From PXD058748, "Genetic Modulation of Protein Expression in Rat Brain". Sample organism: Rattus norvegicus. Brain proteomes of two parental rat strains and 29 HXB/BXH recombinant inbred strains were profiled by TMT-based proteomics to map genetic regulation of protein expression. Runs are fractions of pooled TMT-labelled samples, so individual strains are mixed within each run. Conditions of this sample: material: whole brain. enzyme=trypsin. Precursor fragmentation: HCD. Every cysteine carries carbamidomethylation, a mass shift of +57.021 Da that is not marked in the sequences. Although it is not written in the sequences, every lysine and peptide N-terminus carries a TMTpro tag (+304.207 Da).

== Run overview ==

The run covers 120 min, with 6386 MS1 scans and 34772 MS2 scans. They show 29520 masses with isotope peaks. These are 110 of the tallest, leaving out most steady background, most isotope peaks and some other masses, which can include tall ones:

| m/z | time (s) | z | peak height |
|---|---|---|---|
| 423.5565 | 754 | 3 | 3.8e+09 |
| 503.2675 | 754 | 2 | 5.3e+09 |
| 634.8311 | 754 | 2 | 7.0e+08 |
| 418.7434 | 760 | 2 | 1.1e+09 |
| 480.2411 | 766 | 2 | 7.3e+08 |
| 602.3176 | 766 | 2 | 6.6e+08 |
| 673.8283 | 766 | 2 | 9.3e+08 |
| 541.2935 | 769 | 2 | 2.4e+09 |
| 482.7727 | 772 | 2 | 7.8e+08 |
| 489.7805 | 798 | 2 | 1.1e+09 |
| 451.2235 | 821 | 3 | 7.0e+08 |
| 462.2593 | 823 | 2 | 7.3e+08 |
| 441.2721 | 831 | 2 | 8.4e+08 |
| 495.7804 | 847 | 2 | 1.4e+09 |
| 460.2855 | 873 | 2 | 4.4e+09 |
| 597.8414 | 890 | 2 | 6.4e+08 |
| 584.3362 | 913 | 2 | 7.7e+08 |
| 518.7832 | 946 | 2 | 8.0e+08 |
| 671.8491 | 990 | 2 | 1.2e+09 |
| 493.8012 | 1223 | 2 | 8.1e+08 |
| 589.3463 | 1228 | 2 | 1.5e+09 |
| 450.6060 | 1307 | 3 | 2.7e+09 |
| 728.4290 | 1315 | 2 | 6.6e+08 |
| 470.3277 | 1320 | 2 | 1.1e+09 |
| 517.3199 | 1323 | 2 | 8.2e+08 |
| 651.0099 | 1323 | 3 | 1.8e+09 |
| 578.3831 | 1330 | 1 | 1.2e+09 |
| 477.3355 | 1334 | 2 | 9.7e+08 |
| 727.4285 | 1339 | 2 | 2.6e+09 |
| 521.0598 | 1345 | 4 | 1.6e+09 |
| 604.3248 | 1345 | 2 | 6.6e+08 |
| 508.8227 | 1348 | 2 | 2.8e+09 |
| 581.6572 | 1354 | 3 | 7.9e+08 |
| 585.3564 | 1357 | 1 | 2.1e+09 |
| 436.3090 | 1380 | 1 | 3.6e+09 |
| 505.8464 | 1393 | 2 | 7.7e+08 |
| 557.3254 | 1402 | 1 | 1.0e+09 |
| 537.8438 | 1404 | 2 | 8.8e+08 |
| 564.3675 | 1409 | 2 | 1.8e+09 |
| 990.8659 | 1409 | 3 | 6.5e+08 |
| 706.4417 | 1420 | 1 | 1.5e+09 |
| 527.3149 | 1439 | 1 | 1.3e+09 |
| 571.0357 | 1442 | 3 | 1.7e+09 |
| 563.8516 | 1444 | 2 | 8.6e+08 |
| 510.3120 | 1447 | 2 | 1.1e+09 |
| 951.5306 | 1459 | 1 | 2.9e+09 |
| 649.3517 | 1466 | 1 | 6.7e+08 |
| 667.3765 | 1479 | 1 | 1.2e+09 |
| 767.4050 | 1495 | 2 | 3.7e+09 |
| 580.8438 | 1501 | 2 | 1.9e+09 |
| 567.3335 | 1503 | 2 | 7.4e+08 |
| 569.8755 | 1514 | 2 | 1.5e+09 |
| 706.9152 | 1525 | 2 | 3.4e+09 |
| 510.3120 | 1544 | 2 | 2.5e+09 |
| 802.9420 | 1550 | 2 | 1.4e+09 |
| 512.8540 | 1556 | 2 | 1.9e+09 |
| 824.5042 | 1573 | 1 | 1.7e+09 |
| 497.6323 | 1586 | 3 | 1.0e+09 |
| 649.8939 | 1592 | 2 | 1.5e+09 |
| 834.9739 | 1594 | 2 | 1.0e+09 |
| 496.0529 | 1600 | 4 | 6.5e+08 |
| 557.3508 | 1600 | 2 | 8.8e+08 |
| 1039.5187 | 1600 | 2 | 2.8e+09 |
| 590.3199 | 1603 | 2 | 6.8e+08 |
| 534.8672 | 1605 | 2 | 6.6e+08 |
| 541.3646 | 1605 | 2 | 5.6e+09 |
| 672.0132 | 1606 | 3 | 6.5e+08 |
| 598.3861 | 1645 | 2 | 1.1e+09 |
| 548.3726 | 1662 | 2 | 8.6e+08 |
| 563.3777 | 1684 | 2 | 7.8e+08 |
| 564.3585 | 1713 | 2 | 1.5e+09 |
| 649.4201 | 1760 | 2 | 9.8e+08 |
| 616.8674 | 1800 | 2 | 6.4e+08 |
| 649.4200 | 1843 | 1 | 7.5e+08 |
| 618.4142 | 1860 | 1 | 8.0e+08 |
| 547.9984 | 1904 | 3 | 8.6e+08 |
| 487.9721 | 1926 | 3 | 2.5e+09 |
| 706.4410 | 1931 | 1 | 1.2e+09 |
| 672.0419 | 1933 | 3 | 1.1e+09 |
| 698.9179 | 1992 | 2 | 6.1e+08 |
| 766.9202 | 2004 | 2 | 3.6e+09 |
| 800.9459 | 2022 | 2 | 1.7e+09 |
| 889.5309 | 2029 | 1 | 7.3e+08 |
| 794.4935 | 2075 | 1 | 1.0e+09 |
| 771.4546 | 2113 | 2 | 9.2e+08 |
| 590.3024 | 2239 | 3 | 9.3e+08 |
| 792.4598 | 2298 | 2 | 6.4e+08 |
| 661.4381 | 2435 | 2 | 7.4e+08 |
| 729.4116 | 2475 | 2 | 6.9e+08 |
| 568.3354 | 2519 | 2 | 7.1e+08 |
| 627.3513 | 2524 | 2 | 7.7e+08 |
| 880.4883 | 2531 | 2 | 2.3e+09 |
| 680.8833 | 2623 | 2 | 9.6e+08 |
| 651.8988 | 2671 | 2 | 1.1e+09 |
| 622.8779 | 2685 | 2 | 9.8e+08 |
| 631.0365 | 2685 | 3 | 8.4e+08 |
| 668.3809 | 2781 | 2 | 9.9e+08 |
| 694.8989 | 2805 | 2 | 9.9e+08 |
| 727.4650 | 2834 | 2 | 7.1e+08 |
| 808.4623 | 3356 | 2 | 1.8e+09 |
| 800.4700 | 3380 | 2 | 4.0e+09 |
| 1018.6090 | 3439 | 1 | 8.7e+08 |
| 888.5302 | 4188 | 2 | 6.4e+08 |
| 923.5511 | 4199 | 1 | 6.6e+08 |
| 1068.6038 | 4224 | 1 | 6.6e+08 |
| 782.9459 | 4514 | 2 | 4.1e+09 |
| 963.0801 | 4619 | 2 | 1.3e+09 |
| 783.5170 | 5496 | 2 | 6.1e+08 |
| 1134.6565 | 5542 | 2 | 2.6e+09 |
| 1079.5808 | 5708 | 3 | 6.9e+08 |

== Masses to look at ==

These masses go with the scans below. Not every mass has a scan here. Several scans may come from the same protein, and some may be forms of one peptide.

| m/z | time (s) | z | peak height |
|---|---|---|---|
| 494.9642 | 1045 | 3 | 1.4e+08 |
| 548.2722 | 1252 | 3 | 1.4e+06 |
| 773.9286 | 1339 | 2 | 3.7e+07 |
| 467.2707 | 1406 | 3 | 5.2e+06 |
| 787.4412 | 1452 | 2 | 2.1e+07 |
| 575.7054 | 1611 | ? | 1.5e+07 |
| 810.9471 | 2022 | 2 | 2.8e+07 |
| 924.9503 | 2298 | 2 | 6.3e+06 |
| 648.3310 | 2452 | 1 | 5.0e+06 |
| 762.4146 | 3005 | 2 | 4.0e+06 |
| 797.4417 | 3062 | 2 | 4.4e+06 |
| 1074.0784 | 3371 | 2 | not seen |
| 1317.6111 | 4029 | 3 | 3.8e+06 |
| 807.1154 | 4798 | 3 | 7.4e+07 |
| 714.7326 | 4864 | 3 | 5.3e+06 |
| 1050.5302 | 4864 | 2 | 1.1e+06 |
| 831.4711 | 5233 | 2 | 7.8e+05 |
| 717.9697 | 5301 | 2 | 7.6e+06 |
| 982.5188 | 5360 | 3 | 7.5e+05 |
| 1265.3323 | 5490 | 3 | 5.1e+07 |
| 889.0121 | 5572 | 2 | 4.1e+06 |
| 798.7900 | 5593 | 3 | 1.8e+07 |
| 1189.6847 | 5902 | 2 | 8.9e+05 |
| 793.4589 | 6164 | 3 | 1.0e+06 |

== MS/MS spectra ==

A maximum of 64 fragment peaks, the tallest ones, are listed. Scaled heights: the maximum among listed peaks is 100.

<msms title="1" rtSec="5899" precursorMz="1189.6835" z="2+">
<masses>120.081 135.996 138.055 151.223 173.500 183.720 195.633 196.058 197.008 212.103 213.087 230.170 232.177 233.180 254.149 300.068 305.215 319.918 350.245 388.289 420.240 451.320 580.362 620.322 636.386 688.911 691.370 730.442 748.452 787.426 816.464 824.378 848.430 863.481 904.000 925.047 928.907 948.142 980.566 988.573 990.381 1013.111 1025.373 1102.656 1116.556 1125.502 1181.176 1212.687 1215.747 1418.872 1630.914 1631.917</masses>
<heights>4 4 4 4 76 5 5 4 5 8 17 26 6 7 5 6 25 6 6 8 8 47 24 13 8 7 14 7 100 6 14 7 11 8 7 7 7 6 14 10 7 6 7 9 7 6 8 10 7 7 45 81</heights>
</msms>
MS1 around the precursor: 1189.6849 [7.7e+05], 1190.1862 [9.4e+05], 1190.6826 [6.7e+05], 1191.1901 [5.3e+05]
Leading candidate: DRDLAILLGMLDPAEK 99%
Assignments:
305.22 cleaved tag
420.24 b(1)
451.32 y(1)
580.36 y(2)
636.39 b(9)++
691.37 b(3)
730.44 y(4)-H2O
748.45 y(4)
787.43 b(4)-NH3
863.48 y(5)
988.57 b(6)
1181.18 precursor-NH3++
1630.91 b(12)
1631.92 b(12) 13C

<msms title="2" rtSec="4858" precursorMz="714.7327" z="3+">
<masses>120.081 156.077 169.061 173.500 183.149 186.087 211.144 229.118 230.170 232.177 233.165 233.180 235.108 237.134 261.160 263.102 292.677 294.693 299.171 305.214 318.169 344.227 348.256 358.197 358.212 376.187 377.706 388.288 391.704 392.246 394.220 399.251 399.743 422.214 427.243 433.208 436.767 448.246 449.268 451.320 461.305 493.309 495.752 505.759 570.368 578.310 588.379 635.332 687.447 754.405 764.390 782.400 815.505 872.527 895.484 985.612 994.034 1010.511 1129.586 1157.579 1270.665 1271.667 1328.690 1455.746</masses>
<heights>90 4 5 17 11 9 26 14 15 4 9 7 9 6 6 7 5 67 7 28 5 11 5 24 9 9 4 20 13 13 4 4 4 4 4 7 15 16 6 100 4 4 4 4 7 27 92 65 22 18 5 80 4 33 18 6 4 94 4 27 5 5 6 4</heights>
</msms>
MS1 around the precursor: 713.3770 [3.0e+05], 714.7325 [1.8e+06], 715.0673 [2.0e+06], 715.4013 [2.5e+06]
Leading candidate: SGEGFIDFIGQVHK 99%
Assignments:
120.08 immonium F
186.09 int. GQ
229.12 int. ID
233.17 int. FI-CO
235.11 int. DF-CO
237.13 int. VH
261.16 int. FI
263.10 int. DF
294.69 y(2)++
299.17 int. IGQ
305.21 cleaved tag
344.23 y(3)++
376.19 int. FID
392.25 b(1)
399.74 y(4)-NH3++
422.21 int. GQVH
433.21 int. GFID
436.77 y(5)++
449.27 b(2)
451.32 y(1)
493.31 y(6)++
570.37 y(2)-H2O
578.31 b(3)
588.38 y(2)
635.33 b(4)
687.45 y(3)
754.41 a(5)
764.39 b(5)-H2O
782.40 b(5)
815.51 y(4)
872.53 y(5)
895.48 b(6)
985.61 y(6)
1010.51 b(7)
1129.59 a(8)
1157.58 b(8)
1270.67 b(9)
1271.67 b(9) 13C
1455.75 b(11)

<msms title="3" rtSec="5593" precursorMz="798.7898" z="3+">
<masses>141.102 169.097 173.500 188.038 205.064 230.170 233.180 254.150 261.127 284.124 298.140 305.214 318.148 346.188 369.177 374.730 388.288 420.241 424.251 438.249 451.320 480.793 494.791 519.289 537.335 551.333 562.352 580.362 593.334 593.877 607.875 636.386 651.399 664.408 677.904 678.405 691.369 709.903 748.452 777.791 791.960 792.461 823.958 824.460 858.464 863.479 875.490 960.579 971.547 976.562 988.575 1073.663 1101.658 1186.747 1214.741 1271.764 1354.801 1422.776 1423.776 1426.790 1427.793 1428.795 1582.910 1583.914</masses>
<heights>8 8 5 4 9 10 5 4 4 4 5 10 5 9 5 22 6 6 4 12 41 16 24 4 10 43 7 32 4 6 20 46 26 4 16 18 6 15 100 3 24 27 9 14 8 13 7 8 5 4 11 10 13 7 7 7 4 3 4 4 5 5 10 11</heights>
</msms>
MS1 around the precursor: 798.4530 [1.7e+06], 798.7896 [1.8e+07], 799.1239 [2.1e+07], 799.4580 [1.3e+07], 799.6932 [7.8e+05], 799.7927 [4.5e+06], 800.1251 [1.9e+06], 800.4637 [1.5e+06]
Relative to scan 1, the neutral mass is about 16.00 Da heavier. Shared peaks include that scan's b(1), b(3), b(6), b(9)++, y(1), y(2), y(4) and y(5).
Leading candidate: DRDLAILLGM(+15.99)LDPAEK 99%
Assignments:
141.10 int. PA-CO
169.10 int. PA
205.06 int. GM(+15.99)
261.13 int. M(+15.99)L
284.12 int. DPA
298.14 int. PAE
305.21 cleaved tag
318.15 int. LGM(+15.99)
346.19 b(3)++
374.73 y(4)++
420.24 b(1)
438.25 b(5)++
451.32 y(1)
494.79 b(6)++
551.33 b(7)++
562.35 y(2)-H2O
580.36 y(2)
607.88 b(8)++
636.39 b(9)++
651.40 y(3)
691.37 b(3)
709.90 b(10)++
748.45 y(4)
823.96 b(12)++
824.46 b(12)++ 13C
858.46 b(5)-NH3
863.48 y(5)
875.49 b(5)
960.58 a(6)
971.55 b(6)-NH3
976.56 y(6)
988.58 b(6)
1073.66 a(7)
1101.66 b(7)
1186.75 a(8)
1214.74 b(8)
1271.76 b(9)
1354.80 b(10)-CH4SO
1582.91 b(12)-CH4SO
1583.91 b(12)-CH4SO 13C

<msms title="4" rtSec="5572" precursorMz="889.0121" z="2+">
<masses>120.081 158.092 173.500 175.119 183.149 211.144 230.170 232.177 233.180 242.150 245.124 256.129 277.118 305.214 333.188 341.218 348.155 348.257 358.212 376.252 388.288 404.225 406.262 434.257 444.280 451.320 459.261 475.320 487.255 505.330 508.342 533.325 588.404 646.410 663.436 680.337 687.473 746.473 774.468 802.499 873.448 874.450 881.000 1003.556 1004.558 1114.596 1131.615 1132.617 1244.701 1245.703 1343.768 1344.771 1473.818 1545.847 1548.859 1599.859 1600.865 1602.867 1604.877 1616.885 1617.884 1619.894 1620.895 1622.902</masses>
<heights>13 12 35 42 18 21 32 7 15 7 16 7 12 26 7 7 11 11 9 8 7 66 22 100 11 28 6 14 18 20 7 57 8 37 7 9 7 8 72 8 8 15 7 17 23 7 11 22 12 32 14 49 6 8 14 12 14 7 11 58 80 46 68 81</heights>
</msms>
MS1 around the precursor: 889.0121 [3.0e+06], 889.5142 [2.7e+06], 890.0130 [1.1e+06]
Leading candidate: EVLQLPLFEAASR 99%
Assignments:
120.08 immonium F
158.09 y(1)-NH3
175.12 y(1)
245.12 y(2)-NH3
305.21 cleaved tag
333.19 y(3)
341.22 int. VLQ
348.16 int. FEA
358.21 int. PLF
404.23 y(4)
406.26 a(1)
434.26 b(1)
487.26 int. PLFE
505.33 a(2)
533.33 b(2)
646.41 b(3)
680.34 y(6)
746.47 a(4)
774.47 b(4)
873.45 y(8)-NH3
1003.56 y(9)
1114.60 y(10)-NH3
1131.62 y(10)
1244.70 y(11)
1343.77 y(12)

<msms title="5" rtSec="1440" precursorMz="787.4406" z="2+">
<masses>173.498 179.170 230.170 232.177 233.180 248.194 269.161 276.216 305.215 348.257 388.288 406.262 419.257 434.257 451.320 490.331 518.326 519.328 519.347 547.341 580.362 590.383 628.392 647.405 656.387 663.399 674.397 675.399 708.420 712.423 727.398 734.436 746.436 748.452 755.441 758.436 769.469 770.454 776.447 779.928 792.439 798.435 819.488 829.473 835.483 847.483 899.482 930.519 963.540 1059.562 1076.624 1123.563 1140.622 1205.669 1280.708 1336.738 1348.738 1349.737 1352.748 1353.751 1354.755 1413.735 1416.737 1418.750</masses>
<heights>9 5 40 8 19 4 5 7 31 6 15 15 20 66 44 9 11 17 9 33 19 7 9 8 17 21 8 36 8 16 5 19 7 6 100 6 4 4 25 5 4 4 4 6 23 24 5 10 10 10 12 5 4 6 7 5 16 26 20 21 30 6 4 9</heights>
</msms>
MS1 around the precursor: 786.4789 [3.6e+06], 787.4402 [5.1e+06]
Leading candidate: ELQTAM(+15.99)EK 99%
Assignments:
305.22 cleaved tag
406.26 a(1)
434.26 b(1)
451.32 y(1)
519.35 a(2)
547.34 b(2)
580.36 y(2)
647.41 a(3)
663.40 y(3)-CH4SO
675.40 b(3)
727.40 y(3)
734.44 y(4)-CH4SO
748.45 a(4)
755.44 precursor-CH4SO++
758.44 b(4)-H2O
776.45 b(4)
798.44 y(4)
819.49 a(5)
829.47 b(5)-H2O
835.48 y(5)-CH4SO
847.48 b(5)
899.48 y(5)
930.52 b(6)-CH4SO
963.54 y(6)-CH4SO
1059.56 b(7)-CH4SO
1076.62 y(7)-CH4SO
1123.56 b(7)
1140.62 y(7)

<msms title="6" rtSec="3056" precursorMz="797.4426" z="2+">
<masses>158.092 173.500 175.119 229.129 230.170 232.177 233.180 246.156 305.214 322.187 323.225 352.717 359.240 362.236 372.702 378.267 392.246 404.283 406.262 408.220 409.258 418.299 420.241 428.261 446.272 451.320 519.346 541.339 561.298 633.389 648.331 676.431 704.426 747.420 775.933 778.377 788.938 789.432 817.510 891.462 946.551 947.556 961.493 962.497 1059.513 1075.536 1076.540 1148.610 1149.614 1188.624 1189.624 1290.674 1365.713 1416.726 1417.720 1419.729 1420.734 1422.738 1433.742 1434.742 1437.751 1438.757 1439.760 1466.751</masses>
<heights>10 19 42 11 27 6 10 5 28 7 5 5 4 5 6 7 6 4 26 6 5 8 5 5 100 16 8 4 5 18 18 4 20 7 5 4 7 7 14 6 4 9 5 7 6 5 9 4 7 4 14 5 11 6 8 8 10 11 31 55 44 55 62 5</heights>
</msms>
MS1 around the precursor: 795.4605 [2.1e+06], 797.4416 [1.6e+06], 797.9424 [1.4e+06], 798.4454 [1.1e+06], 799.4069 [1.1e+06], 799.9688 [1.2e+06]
Leading candidate: TLNALESDSLAR 99%
Assignments:
158.09 y(1)-NH3
175.12 y(1)
229.13 y(2)-NH3
246.16 y(2)
305.21 cleaved tag
359.24 y(3)
378.27 a(1)
406.26 b(1)
428.26 y(4)-H2O
446.27 y(4)
519.35 b(2)
561.30 y(5)
633.39 b(3)
648.33 y(6)
676.43 a(4)
704.43 b(4)
817.51 b(5)
946.55 b(6)
961.49 y(9)
1075.54 y(10)
1148.61 b(8)
1188.62 y(11)

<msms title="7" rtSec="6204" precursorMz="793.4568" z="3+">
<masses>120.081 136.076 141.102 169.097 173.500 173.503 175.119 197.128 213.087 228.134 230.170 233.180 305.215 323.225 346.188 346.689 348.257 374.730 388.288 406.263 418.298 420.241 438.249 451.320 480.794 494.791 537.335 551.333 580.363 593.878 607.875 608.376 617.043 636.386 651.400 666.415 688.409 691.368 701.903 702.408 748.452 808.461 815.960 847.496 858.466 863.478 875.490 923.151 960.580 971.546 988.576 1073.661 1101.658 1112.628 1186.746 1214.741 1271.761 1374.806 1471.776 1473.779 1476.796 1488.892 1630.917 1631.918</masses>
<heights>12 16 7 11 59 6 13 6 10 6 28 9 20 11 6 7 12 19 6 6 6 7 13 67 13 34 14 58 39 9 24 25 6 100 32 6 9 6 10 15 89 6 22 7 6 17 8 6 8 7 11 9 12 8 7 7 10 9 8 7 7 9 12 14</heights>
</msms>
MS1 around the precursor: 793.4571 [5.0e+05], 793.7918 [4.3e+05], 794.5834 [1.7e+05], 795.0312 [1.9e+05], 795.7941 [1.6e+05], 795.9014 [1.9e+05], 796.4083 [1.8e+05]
Same neutral mass as scan 1, in a different charge state, but 5 min later. Shared peaks include scan 1's b(3), b(6), b(9)++, b(12), y(1), y(2), y(4) and y(5).
Leading candidate: DRDLAILLGMLDPAEK 99%
Assignments:
141.10 int. PA-CO
169.10 int. PA
213.09 int. DP
305.22 cleaved tag
346.19 b(3)++
374.73 y(4)++
420.24 b(1)
438.25 b(5)++
451.32 y(1)
494.79 b(6)++
551.33 b(7)++
580.36 y(2)
607.88 b(8)++
608.38 b(8)++ 13C
636.39 b(9)++
651.40 y(3)
691.37 b(3)
701.90 b(10)++
702.41 b(10)++ 13C
748.45 y(4)
815.96 b(12)++
847.50 a(5)
858.47 b(5)-NH3
863.48 y(5)
875.49 b(5)
960.58 a(6)
971.55 b(6)-NH3
988.58 b(6)
1073.66 a(7)
1101.66 b(7)
1186.75 a(8)
1214.74 b(8)
1271.76 b(9)
1630.92 b(12)
1631.92 b(12) 13C

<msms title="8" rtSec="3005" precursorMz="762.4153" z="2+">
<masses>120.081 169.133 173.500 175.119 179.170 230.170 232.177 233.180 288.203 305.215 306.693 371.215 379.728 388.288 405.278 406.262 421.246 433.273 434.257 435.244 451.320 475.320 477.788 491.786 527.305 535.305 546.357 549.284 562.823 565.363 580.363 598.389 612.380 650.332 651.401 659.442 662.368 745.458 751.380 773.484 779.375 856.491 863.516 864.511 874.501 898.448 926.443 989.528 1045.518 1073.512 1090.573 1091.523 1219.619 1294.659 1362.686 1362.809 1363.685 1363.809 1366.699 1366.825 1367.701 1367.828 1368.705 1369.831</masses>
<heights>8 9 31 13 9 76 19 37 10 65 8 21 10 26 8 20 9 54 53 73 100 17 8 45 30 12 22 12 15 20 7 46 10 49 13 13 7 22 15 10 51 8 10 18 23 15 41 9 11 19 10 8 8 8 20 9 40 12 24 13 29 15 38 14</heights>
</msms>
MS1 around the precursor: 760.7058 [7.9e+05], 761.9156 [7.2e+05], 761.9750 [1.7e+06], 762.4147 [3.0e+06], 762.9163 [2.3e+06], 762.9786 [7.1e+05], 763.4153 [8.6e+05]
Leading candidate: ETDEFFK 99%
Assignments:
120.08 immonium F
305.22 cleaved tag
406.26 a(1)
434.26 b(1)
451.32 y(1)
535.31 b(2)
598.39 y(2)
650.33 b(3)
745.46 y(3)
751.38 a(4)
779.38 b(4)
856.49 y(4)-H2O
874.50 y(4)
898.45 a(5)
926.44 b(5)
989.53 y(5)
1045.52 a(6)
1073.51 b(6)
1090.57 y(6)

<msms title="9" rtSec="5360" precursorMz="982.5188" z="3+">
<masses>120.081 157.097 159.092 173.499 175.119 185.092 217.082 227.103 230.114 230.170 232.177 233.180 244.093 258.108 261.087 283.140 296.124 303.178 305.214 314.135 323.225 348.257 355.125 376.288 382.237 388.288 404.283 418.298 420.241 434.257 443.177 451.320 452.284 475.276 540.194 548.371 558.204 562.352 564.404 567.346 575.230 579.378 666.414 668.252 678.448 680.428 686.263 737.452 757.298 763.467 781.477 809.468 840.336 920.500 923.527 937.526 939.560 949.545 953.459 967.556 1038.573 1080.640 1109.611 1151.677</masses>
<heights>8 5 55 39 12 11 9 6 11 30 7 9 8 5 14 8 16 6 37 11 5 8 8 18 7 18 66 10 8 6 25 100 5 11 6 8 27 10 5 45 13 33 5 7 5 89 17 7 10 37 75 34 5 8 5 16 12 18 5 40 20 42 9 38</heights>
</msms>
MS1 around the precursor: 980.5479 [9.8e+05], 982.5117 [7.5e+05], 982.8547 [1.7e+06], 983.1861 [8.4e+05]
Leading candidate: VYLTWLAPSEEDQATQETQK 99%
Assignments:
157.10 int. PS-CO
159.09 immonium W
185.09 int. PS
217.08 int. SE
230.11 int. TQ
244.09 int. DQ
258.11 int. QE
296.12 int. PSE-H2O
305.21 cleaved tag
314.14 int. PSE
376.29 a(1)
404.28 b(1)
443.18 int. PSEE
451.32 y(1)
558.20 int. PSEED
562.35 y(2)-NH3
567.35 b(2)
579.38 y(2)
680.43 b(3)
686.26 int. PSEEDQ
763.47 b(4)-H2O
781.48 b(4)
809.47 y(4)
920.50 y(5)-NH3
937.53 y(5)
939.56 a(5)
949.55 b(5)-H2O
967.56 b(5)
1038.57 y(6)
1080.64 b(6)
1109.61 y(7)
1151.68 b(7)

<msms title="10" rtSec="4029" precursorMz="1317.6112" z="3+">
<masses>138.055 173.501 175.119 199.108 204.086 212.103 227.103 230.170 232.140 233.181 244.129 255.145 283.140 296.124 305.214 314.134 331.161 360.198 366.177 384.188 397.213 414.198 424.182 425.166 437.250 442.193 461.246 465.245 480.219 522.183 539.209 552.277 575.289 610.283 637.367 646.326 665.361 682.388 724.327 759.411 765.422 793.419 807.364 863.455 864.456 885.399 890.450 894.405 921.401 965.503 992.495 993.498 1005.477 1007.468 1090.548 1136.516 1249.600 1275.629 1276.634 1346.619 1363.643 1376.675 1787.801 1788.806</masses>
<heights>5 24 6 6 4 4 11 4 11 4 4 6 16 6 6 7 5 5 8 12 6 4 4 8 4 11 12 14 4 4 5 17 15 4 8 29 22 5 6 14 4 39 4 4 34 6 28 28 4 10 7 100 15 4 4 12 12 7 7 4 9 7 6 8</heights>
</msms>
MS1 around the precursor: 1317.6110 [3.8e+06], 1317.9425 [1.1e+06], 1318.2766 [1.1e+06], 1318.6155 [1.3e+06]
Leading candidate: CSLQAEPGQTPESQGGPAPEM(+15.99)DNLMDMLANTQGR 90%
Assignments:
175.12 y(1)
199.11 int. TP
212.10 int. GGP
227.10 int. EP
232.14 y(2)
283.14 int. PGQ
296.12 int. PES-H2O
305.21 cleaved tag
314.13 int. PES
360.20 y(3)
384.19 int. PGQT
437.25 a(1)
442.19 int. PESQ
461.25 y(4)
465.25 b(1)
552.28 b(2)
575.29 y(5)
610.28 int. PGQTPE
637.37 a(3)
646.33 y(6)
665.36 b(3)
759.41 y(7)
765.42 a(4)
793.42 b(4)
864.46 b(5)
890.45 y(8)
965.50 a(6)
993.50 b(6)
1005.48 y(9)
1090.55 b(7)
1136.52 y(10)
1249.60 y(11)
1275.63 b(9)
1276.63 b(9) 13C
1346.62 y(12)-NH3
1363.64 y(12)
1376.68 b(10)
1787.80 y(16)-CH4SO
1788.81 y(16)-CH4SO 13C

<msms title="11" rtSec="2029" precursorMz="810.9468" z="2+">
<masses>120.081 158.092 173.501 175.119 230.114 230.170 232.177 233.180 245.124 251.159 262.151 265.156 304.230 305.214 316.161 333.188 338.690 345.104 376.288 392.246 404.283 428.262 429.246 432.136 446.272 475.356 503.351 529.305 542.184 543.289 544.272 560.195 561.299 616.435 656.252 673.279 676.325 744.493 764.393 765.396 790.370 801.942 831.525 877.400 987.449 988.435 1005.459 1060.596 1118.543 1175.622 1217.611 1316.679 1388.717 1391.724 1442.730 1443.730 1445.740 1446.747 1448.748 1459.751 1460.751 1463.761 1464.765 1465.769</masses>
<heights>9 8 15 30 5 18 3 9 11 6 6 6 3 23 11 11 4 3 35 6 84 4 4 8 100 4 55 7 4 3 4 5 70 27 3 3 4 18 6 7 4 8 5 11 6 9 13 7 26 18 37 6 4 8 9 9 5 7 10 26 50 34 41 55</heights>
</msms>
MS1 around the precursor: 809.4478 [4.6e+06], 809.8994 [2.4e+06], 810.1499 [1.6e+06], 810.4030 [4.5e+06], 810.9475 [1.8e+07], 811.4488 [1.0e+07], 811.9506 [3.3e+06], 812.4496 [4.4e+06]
Leading candidate: VVIQSNDDIASR 99%
Assignments:
158.09 y(1)-NH3
175.12 y(1)
245.12 y(2)-NH3
262.15 y(2)
305.21 cleaved tag
316.16 y(3)-NH3
333.19 y(3)
345.10 int. NDD
376.29 a(1)
404.28 b(1)
428.26 y(4)-H2O
429.25 y(4)-NH3
432.14 int. SNDD
446.27 y(4)
475.36 a(2)
503.35 b(2)
543.29 y(5)-H2O
544.27 y(5)-NH3
561.30 y(5)
616.44 b(3)
676.33 y(6)
744.49 b(4)
790.37 y(7)
801.94 precursor-H2O++
831.53 b(5)
877.40 y(8)
987.45 y(9)-H2O
988.44 y(9)-NH3
1005.46 y(9)
1060.60 b(7)
1118.54 y(10)
1175.62 b(8)
1217.61 y(11)

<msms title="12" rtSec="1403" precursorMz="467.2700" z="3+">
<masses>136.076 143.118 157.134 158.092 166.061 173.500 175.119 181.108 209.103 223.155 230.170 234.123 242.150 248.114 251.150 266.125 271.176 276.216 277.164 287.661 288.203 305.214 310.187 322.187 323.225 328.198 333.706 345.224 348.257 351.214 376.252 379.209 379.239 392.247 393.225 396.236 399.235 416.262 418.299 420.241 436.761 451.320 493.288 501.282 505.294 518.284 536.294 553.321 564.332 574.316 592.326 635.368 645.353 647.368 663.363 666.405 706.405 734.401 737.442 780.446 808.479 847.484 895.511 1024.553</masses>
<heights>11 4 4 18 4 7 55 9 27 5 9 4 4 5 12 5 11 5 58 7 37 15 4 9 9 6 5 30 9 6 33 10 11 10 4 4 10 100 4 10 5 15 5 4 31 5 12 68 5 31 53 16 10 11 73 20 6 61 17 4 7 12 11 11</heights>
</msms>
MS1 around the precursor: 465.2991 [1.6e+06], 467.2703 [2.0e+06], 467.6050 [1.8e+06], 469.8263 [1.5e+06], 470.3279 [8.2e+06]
Leading candidate: AESAALHAGLR 99%
Assignments:
158.09 y(1)-NH3
175.12 y(1)
181.11 int. HA-CO
209.10 int. HA
223.16 int. LH-CO
242.15 int. AGL
251.15 int. LH
266.13 int. HAG
271.18 y(2)-NH3
277.16 y(5)++
288.20 y(2)
305.21 cleaved tag
322.19 int. ALH
328.20 y(3)-NH3
333.71 y(6)++
345.22 y(3)
348.26 a(1)
376.25 b(1)
379.21 int. LHAG
393.23 int. AALH
399.24 y(4)-NH3
416.26 y(4)
505.29 b(2)
536.29 y(5)-NH3
553.32 y(5)
564.33 a(3)
574.32 b(3)-H2O
592.33 b(3)
635.37 a(4)
645.35 b(4)-H2O
663.36 b(4)
666.41 y(6)
706.41 a(5)
734.40 b(5)
737.44 y(7)
808.48 y(8)
847.48 b(6)
895.51 y(9)
1024.55 y(10)

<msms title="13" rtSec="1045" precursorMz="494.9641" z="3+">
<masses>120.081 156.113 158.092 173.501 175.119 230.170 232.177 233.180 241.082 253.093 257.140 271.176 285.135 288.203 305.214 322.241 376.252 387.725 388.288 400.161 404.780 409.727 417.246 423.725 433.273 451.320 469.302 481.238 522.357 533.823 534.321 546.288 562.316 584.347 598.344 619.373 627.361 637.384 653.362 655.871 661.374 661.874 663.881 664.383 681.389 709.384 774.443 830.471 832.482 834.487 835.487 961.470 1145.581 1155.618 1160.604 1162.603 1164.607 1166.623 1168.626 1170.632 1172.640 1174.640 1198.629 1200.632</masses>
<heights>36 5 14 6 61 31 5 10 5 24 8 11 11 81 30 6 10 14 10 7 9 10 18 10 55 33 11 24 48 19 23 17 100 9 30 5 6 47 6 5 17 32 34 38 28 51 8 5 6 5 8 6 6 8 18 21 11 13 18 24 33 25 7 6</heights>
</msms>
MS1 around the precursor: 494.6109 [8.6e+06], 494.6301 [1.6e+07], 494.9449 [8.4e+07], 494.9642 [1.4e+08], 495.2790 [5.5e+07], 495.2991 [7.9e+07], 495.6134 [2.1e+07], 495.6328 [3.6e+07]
Leading candidate: AKEEELR 95%
Assignments:
158.09 y(1)-NH3
175.12 y(1)
271.18 y(2)-NH3
288.20 y(2)
305.21 cleaved tag
376.25 b(1)
404.78 b(2)++
417.25 y(3)
469.30 b(3)++
533.82 b(4)++
534.32 b(4)++ 13C
546.29 y(4)
598.34 b(5)++

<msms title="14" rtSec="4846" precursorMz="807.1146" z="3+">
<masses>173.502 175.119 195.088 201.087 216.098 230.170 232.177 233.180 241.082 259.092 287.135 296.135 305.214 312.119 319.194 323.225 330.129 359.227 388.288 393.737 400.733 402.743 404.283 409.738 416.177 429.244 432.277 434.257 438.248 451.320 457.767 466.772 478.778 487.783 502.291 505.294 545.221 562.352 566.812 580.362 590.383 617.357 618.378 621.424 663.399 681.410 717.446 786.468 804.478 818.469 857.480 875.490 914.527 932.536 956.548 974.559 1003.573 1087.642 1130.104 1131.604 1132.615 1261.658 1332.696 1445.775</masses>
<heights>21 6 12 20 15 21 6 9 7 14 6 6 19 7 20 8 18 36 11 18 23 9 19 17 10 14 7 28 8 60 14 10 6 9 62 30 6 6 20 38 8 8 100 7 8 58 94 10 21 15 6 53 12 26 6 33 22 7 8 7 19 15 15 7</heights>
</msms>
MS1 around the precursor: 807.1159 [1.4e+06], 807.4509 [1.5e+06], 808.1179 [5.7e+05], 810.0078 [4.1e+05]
Leading candidate: EAIVSQAEEAIVGHTEK 99%
Assignments:
195.09 int. GH
201.09 int. AE
216.10 int. SQ
241.08 int. EE-H2O
259.09 int. EE
287.14 int. SQA
296.14 int. GHT
305.21 cleaved tag
312.12 int. AEE-H2O
330.13 int. AEE
400.73 y(4)-H2O++
409.74 y(4)++
416.18 int. SQAE
429.24 y(5)-H2O++
434.26 b(1)
438.25 y(5)++
451.32 y(1)
478.78 y(6)-H2O++
487.78 y(6)++
505.29 b(2)
562.35 y(2)-H2O
580.36 y(2)
590.38 a(3)
618.38 b(3)
663.40 y(3)-H2O
681.41 y(3)
717.45 b(4)
786.47 b(5)-H2O
804.48 b(5)
818.47 y(4)
857.48 y(5)-H2O
875.49 y(5)
914.53 b(6)-H2O
932.54 b(6)
956.55 y(6)-H2O
974.56 y(6)
1003.57 b(7)
1087.64 y(7)
1132.62 b(8)
1261.66 b(9)
1332.70 b(10)
1445.78 b(11)

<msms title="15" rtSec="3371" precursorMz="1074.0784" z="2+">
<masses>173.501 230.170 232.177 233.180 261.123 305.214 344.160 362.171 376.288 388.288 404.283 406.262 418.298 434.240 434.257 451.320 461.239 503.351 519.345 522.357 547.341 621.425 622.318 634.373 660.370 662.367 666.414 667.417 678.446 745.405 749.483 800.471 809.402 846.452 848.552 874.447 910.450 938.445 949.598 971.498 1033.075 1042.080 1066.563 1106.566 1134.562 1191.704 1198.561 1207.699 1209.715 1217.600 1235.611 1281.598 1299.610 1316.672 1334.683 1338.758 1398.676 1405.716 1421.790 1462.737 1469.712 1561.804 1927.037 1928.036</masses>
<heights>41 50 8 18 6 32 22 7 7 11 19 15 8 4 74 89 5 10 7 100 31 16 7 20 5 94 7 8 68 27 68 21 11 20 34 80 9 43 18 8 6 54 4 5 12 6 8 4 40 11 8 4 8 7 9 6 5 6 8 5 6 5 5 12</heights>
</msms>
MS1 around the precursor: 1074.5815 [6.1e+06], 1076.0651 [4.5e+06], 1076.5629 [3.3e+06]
Leading candidate: ELDM(+15.99)EPYTVAGVAK 99%
Assignments:
261.12 int. PY
305.21 cleaved tag
344.16 int. PYT-H2O
362.17 int. PYT
406.26 a(1)
434.26 b(1)
451.32 y(1)
461.24 int. PYTV
519.35 a(2)
522.36 y(2)
547.34 b(2)
621.43 y(3)
634.37 a(3)
662.37 b(3)
678.45 y(4)
745.41 b(4)-CH4SO
749.48 y(5)
809.40 b(4)
848.55 y(6)
874.45 b(5)-CH4SO
910.45 a(5)
938.45 b(5)
949.60 y(7)
971.50 b(6)-CH4SO
1042.08 precursor-CH4SO++
1134.56 b(7)-CH4SO
1191.70 y(9)-H2O
1198.56 b(7)
1209.72 y(9)
1235.61 b(8)-CH4SO
1281.60 b(8)-H2O
1299.61 b(8)
1334.68 b(9)-CH4SO
1338.76 y(10)
1398.68 b(9)
1405.72 b(10)-CH4SO
1421.79 y(11)-CH4SO
1462.74 b(11)-CH4SO
1469.71 b(10)
1561.80 b(12)-CH4SO

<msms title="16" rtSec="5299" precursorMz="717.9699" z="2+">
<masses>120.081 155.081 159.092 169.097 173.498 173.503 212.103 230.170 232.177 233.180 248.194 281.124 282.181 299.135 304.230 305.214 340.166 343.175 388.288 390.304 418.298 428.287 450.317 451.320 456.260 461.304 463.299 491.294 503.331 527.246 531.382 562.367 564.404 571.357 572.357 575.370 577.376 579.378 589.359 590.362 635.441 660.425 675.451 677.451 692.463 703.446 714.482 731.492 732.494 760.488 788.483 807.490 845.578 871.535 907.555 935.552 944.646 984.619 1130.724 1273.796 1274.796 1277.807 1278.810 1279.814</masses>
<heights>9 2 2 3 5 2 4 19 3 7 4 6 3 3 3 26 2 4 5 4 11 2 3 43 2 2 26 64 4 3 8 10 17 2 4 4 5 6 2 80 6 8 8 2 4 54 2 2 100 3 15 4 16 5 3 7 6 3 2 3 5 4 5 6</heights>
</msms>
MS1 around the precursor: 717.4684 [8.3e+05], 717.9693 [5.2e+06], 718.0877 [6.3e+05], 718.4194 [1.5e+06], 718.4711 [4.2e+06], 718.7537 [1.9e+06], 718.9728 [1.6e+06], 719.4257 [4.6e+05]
Leading candidate: WVIPALK 99%
Assignments:
159.09 immonium W
169.10 int. PA
282.18 int. IPA
305.21 cleaved tag
451.32 y(1)
463.30 a(1)
491.29 b(1)
562.37 a(2)
564.40 y(2)
572.36 b(2)-H2O
590.36 b(2)
635.44 y(3)
675.45 a(3)
703.45 b(3)
714.48 y(4)-H2O
732.49 y(4)
845.58 y(5)
871.54 b(5)
944.65 y(6)
984.62 b(6)
Likely interfering peptide: ILEQFPGGSIDLQK/3 at m/z 718.42, with b(2) 531.38, y(2) 579.38, b(3) 660.43, y(3) 692.46, b(4) 788.48, y(4) 807.49, b(5) 935.55

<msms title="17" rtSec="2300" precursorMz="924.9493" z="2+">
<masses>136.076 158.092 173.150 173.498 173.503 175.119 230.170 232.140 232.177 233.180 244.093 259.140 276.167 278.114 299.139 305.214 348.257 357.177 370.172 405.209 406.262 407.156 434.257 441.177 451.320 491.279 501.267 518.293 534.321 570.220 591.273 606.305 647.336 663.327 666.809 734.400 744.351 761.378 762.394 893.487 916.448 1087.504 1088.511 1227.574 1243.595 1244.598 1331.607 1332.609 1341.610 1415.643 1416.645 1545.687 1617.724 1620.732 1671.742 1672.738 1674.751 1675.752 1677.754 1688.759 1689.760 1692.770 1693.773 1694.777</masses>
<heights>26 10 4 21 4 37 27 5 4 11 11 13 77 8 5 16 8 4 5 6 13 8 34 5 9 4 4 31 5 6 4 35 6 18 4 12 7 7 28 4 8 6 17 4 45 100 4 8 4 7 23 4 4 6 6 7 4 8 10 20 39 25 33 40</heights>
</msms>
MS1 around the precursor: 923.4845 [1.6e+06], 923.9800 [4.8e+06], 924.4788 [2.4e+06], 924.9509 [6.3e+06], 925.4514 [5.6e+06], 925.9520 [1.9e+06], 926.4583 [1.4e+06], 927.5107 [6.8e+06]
Leading candidate: EGDGVYYNELETR 99%
Assignments:
136.08 immonium Y
158.09 y(1)-NH3
175.12 y(1)
244.09 int. NE
259.14 y(2)-NH3
276.17 y(2)
278.11 int. YN
305.21 cleaved tag
357.18 int. NEL
405.21 y(3)
406.26 a(1)
407.16 int. YNE
434.26 b(1)
441.18 int. YYN
491.28 b(2)
501.27 y(4)-NH3
518.29 y(4)
570.22 int. YYNE
606.31 b(3)
647.34 y(5)
663.33 b(4)
734.40 a(5)
744.35 y(6)-NH3
761.38 y(6)
762.39 b(5)
1087.50 y(8)
1243.60 y(10)
1331.61 b(9)
1415.64 y(12)

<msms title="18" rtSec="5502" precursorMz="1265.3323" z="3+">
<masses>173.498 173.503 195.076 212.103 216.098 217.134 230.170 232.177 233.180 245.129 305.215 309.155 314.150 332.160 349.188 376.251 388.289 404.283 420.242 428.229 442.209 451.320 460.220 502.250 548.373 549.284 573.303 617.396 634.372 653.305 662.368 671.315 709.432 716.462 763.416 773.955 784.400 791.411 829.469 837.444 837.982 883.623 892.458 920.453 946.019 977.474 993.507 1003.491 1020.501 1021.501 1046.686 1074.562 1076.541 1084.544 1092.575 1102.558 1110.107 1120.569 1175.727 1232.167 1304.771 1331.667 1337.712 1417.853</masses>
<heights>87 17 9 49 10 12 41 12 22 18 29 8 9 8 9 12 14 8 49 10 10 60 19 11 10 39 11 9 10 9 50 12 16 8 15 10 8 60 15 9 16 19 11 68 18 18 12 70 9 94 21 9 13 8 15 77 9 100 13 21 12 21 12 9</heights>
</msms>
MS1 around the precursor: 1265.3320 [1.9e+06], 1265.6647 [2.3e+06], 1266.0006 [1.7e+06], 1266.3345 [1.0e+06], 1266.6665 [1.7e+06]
Leading candidate: DELEETVPNPFSQLTDQELEEYKK 99%
Assignments:
212.10 int. PN
216.10 int. SQ
217.13 int. PF-CO
245.13 int. PF
305.22 cleaved tag
309.16 int. PNP
314.15 int. PFS-H2O
332.16 int. PFS
420.24 b(1)
451.32 y(1)
460.22 int. PFSQ
549.28 b(2)
573.30 int. PFSQL
634.37 a(3)
662.37 b(3)
671.32 int. PNPFSQ
709.43 y(6)++
763.42 a(4)
773.96 y(7)++
791.41 b(4)
829.47 y(8)-NH3++
837.98 y(8)++
883.62 y(2)
892.46 a(5)
920.45 b(5)
946.02 y(10)++
993.51 a(6)
1003.49 b(6)-H2O
1021.50 b(6)
1046.69 y(3)
1092.58 a(7)
1102.56 b(7)-H2O
1110.11 y(13)++
1120.57 b(7)
1175.73 y(4)
1232.17 y(15)++
1304.77 y(5)
1331.67 b(9)
1337.71 y(17)++
1417.85 y(6)

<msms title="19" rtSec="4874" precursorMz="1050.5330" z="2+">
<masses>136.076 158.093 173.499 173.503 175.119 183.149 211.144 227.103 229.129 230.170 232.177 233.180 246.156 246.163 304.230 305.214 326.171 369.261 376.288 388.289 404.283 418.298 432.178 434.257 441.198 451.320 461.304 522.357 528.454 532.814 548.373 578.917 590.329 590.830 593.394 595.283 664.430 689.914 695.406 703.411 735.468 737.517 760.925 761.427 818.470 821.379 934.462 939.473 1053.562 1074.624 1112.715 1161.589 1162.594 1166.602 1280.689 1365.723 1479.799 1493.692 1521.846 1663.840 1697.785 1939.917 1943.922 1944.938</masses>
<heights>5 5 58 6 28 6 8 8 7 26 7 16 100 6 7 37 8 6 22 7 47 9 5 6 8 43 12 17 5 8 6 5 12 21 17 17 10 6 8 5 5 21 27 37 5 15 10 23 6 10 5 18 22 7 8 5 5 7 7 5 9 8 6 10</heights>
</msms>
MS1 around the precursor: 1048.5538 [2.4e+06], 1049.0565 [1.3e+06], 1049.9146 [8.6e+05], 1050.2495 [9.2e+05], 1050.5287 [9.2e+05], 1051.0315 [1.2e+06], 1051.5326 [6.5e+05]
Leading candidate: VGFSEDINLPESFDAR 99%
Assignments:
158.09 y(1)-NH3
175.12 y(1)
229.13 y(2)-NH3
246.16 y(2)
305.21 cleaved tag
376.29 a(1)
404.28 b(1)
461.30 b(2)
595.28 y(5)
695.41 b(4)
821.38 y(7)
934.46 y(8)
939.47 b(6)
1161.59 y(10)
1162.59 y(10) 13C
1166.60 b(8)

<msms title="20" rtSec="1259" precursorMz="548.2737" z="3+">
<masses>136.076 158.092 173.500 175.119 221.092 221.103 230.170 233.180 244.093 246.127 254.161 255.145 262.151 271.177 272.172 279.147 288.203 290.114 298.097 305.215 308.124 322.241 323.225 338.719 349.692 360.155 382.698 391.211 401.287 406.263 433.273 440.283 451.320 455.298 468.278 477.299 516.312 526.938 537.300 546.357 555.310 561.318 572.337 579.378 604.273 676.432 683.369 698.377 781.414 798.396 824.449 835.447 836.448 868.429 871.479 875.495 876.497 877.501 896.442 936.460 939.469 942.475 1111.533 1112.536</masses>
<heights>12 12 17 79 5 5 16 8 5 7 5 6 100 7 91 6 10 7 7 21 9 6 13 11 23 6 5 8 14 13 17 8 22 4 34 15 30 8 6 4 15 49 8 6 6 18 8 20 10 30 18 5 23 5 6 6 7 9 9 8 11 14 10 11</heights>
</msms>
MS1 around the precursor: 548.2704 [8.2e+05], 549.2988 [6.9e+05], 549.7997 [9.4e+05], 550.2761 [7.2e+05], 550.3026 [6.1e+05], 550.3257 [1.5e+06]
Leading candidate: YSQDM(+15.99)HCLIR 99%
Assignments:
136.08 immonium Y
158.09 y(1)-NH3
175.12 y(1)
271.18 y(2)-NH3
288.20 y(2)
305.22 cleaved tag
349.69 y(5)++
401.29 y(3)
440.28 a(1)
468.28 b(1)
526.94 precursor-CH4SO+++
537.30 b(2)-H2O
555.31 b(2)
561.32 y(4)
683.37 b(3)
698.38 y(5)
781.41 y(6)-CH4SO
798.40 b(4)
896.44 y(7)-CH4SO
1111.53 y(9)-CH4SO
1112.54 y(9)-CH4SO 13C

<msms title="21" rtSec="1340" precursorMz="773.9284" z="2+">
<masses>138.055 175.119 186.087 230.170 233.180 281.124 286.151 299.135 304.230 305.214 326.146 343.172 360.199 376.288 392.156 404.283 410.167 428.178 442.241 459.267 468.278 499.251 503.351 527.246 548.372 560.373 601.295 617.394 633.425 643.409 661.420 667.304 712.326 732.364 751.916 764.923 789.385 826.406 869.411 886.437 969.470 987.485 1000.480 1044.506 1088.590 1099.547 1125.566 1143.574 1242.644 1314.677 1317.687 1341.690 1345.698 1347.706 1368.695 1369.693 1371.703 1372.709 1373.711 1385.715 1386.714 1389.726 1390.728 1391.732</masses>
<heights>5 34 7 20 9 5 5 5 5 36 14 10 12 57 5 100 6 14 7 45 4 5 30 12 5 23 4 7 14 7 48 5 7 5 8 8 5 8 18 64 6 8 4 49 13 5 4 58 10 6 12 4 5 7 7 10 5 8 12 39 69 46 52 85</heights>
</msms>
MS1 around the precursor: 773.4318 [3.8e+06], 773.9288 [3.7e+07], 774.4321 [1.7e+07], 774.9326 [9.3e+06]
Leading candidate: VVGTPGGSEVGQR 99%
Assignments:
175.12 y(1)
186.09 int. GQ
286.15 y(2)-NH3
299.14 int. PGGS
305.21 cleaved tag
343.17 y(3)-NH3
360.20 y(3)
376.29 a(1)
404.28 b(1)
428.18 int. PGGSE
442.24 y(4)-NH3
459.27 y(4)
503.35 b(2)
527.25 int. PGGSEV
560.37 b(3)
633.43 a(4)
643.41 b(4)-H2O
661.42 b(4)
732.36 y(7)
764.92 precursor-H2O++
789.39 y(8)
869.41 y(9)-NH3
886.44 y(9)
969.47 y(10)-H2O
987.49 y(10)
1044.51 y(11)
1088.59 b(9)
1125.57 y(12)-H2O
1143.57 y(12)

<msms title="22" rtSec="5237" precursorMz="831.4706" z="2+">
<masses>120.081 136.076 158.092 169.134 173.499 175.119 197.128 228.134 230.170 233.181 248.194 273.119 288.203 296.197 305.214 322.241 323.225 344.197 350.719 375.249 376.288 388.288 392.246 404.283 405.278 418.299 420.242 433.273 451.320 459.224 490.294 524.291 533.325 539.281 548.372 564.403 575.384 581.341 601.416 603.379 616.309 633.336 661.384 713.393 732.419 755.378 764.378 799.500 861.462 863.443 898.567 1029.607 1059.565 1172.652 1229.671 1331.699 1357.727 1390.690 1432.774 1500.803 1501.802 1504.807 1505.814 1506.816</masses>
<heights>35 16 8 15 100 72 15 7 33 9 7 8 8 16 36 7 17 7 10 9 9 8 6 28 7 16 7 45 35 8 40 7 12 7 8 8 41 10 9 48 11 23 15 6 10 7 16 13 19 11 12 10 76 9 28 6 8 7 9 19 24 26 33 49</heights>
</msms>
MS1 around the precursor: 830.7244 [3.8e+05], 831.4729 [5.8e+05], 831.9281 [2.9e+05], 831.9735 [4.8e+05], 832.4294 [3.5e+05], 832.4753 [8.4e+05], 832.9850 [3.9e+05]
Leading candidate: QGLPVVMPVFDR 99%
Assignments:
120.08 immonium F
158.09 y(1)-NH3
169.13 int. PV-CO
175.12 y(1)
197.13 int. PV
273.12 y(2)-NH3
296.20 int. PVV
305.21 cleaved tag
344.20 int. PVF
405.28 a(1)
433.27 b(1)
459.22 int. PVFD
490.29 b(2)
524.29 int. PVVMP
575.38 a(3)
603.38 b(3)
616.31 y(5)-NH3
633.34 y(5)
764.38 y(6)
799.50 b(5)
863.44 y(7)
898.57 b(6)
1029.61 b(7)
1059.57 y(9)
1172.65 y(10)
1229.67 y(11)

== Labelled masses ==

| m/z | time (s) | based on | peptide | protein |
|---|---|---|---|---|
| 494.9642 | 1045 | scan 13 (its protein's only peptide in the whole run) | AKEEELR | Khdrbs3 (or a close relative) (rests on one peptide) |
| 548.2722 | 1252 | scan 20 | YSQDM(+15.99)HCLIR | RCG55996 (A6IAZ6) |
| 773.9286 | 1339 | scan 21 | VVGTPGGSEVGQR | Apba1 |
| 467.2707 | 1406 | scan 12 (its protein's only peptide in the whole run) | AESAALHAGLR | Tacc1 (rests on one peptide) |
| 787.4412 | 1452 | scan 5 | ELQTAM(+15.99)EK | Mpp2 |
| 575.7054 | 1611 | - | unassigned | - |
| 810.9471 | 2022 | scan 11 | VVIQSNDDIASR | Usp9x |
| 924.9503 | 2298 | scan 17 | EGDGVYYNELETR | Paf1 |
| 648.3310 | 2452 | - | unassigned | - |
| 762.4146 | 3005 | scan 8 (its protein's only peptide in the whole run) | ETDEFFK | Nherf1 (rests on one peptide) |
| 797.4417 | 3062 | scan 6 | TLNALESDSLAR | RCG55996 (A6IAZ6) |
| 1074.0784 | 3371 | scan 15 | ELDM(+15.99)EPYTVAGVAK | Usp9x |
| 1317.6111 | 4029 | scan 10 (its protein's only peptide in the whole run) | CSLQAEPGQTPESQGGPAPEM(+15.99)DNLMDMLANTQGR | Pcp2 (rests on one peptide) |
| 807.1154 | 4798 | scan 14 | EAIVSQAEEAIVGHTEK | Akap5 |
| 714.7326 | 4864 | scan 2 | SGEGFIDFIGQVHK | Ptprs |
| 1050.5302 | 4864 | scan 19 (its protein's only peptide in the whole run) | VGFSEDINLPESFDAR | Ctsb (rests on one peptide) |
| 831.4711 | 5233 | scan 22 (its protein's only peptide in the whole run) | QGLPVVMPVFDR | Pde8b (rests on one peptide) |
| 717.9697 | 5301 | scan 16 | WVIPALK | Usp9x |
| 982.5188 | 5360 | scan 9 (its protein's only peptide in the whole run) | VYLTWLAPSEEDQATQETQK | B3glct (rests on one peptide) |
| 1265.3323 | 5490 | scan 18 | DELEETVPNPFSQLTDQELEEYKK | Add2 |
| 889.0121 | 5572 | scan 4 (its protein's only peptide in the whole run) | EVLQLPLFEAASR | Kcnh3 (rests on one peptide) |
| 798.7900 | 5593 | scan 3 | DRDLAILLGM(+15.99)LDPAEK | Prdx6 |
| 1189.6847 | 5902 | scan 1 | DRDLAILLGMLDPAEK | Prdx6 |
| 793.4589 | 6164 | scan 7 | DRDLAILLGMLDPAEK | Prdx6 |

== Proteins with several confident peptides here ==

- Scans 6 and 20: 2 peptides of RCG55996 (rCG_55996, A6IAZ6). These scans cover residues 53-62 and 557-568 of its 891 residues.
- Scans 11, 15 and 16: 3 peptides of ubiquitinyl hydrolase 1 (Usp9x, A0A0G2K2C7). These scans cover residues 565-571, 782-793 and 1826-1839 of its 2559 residues.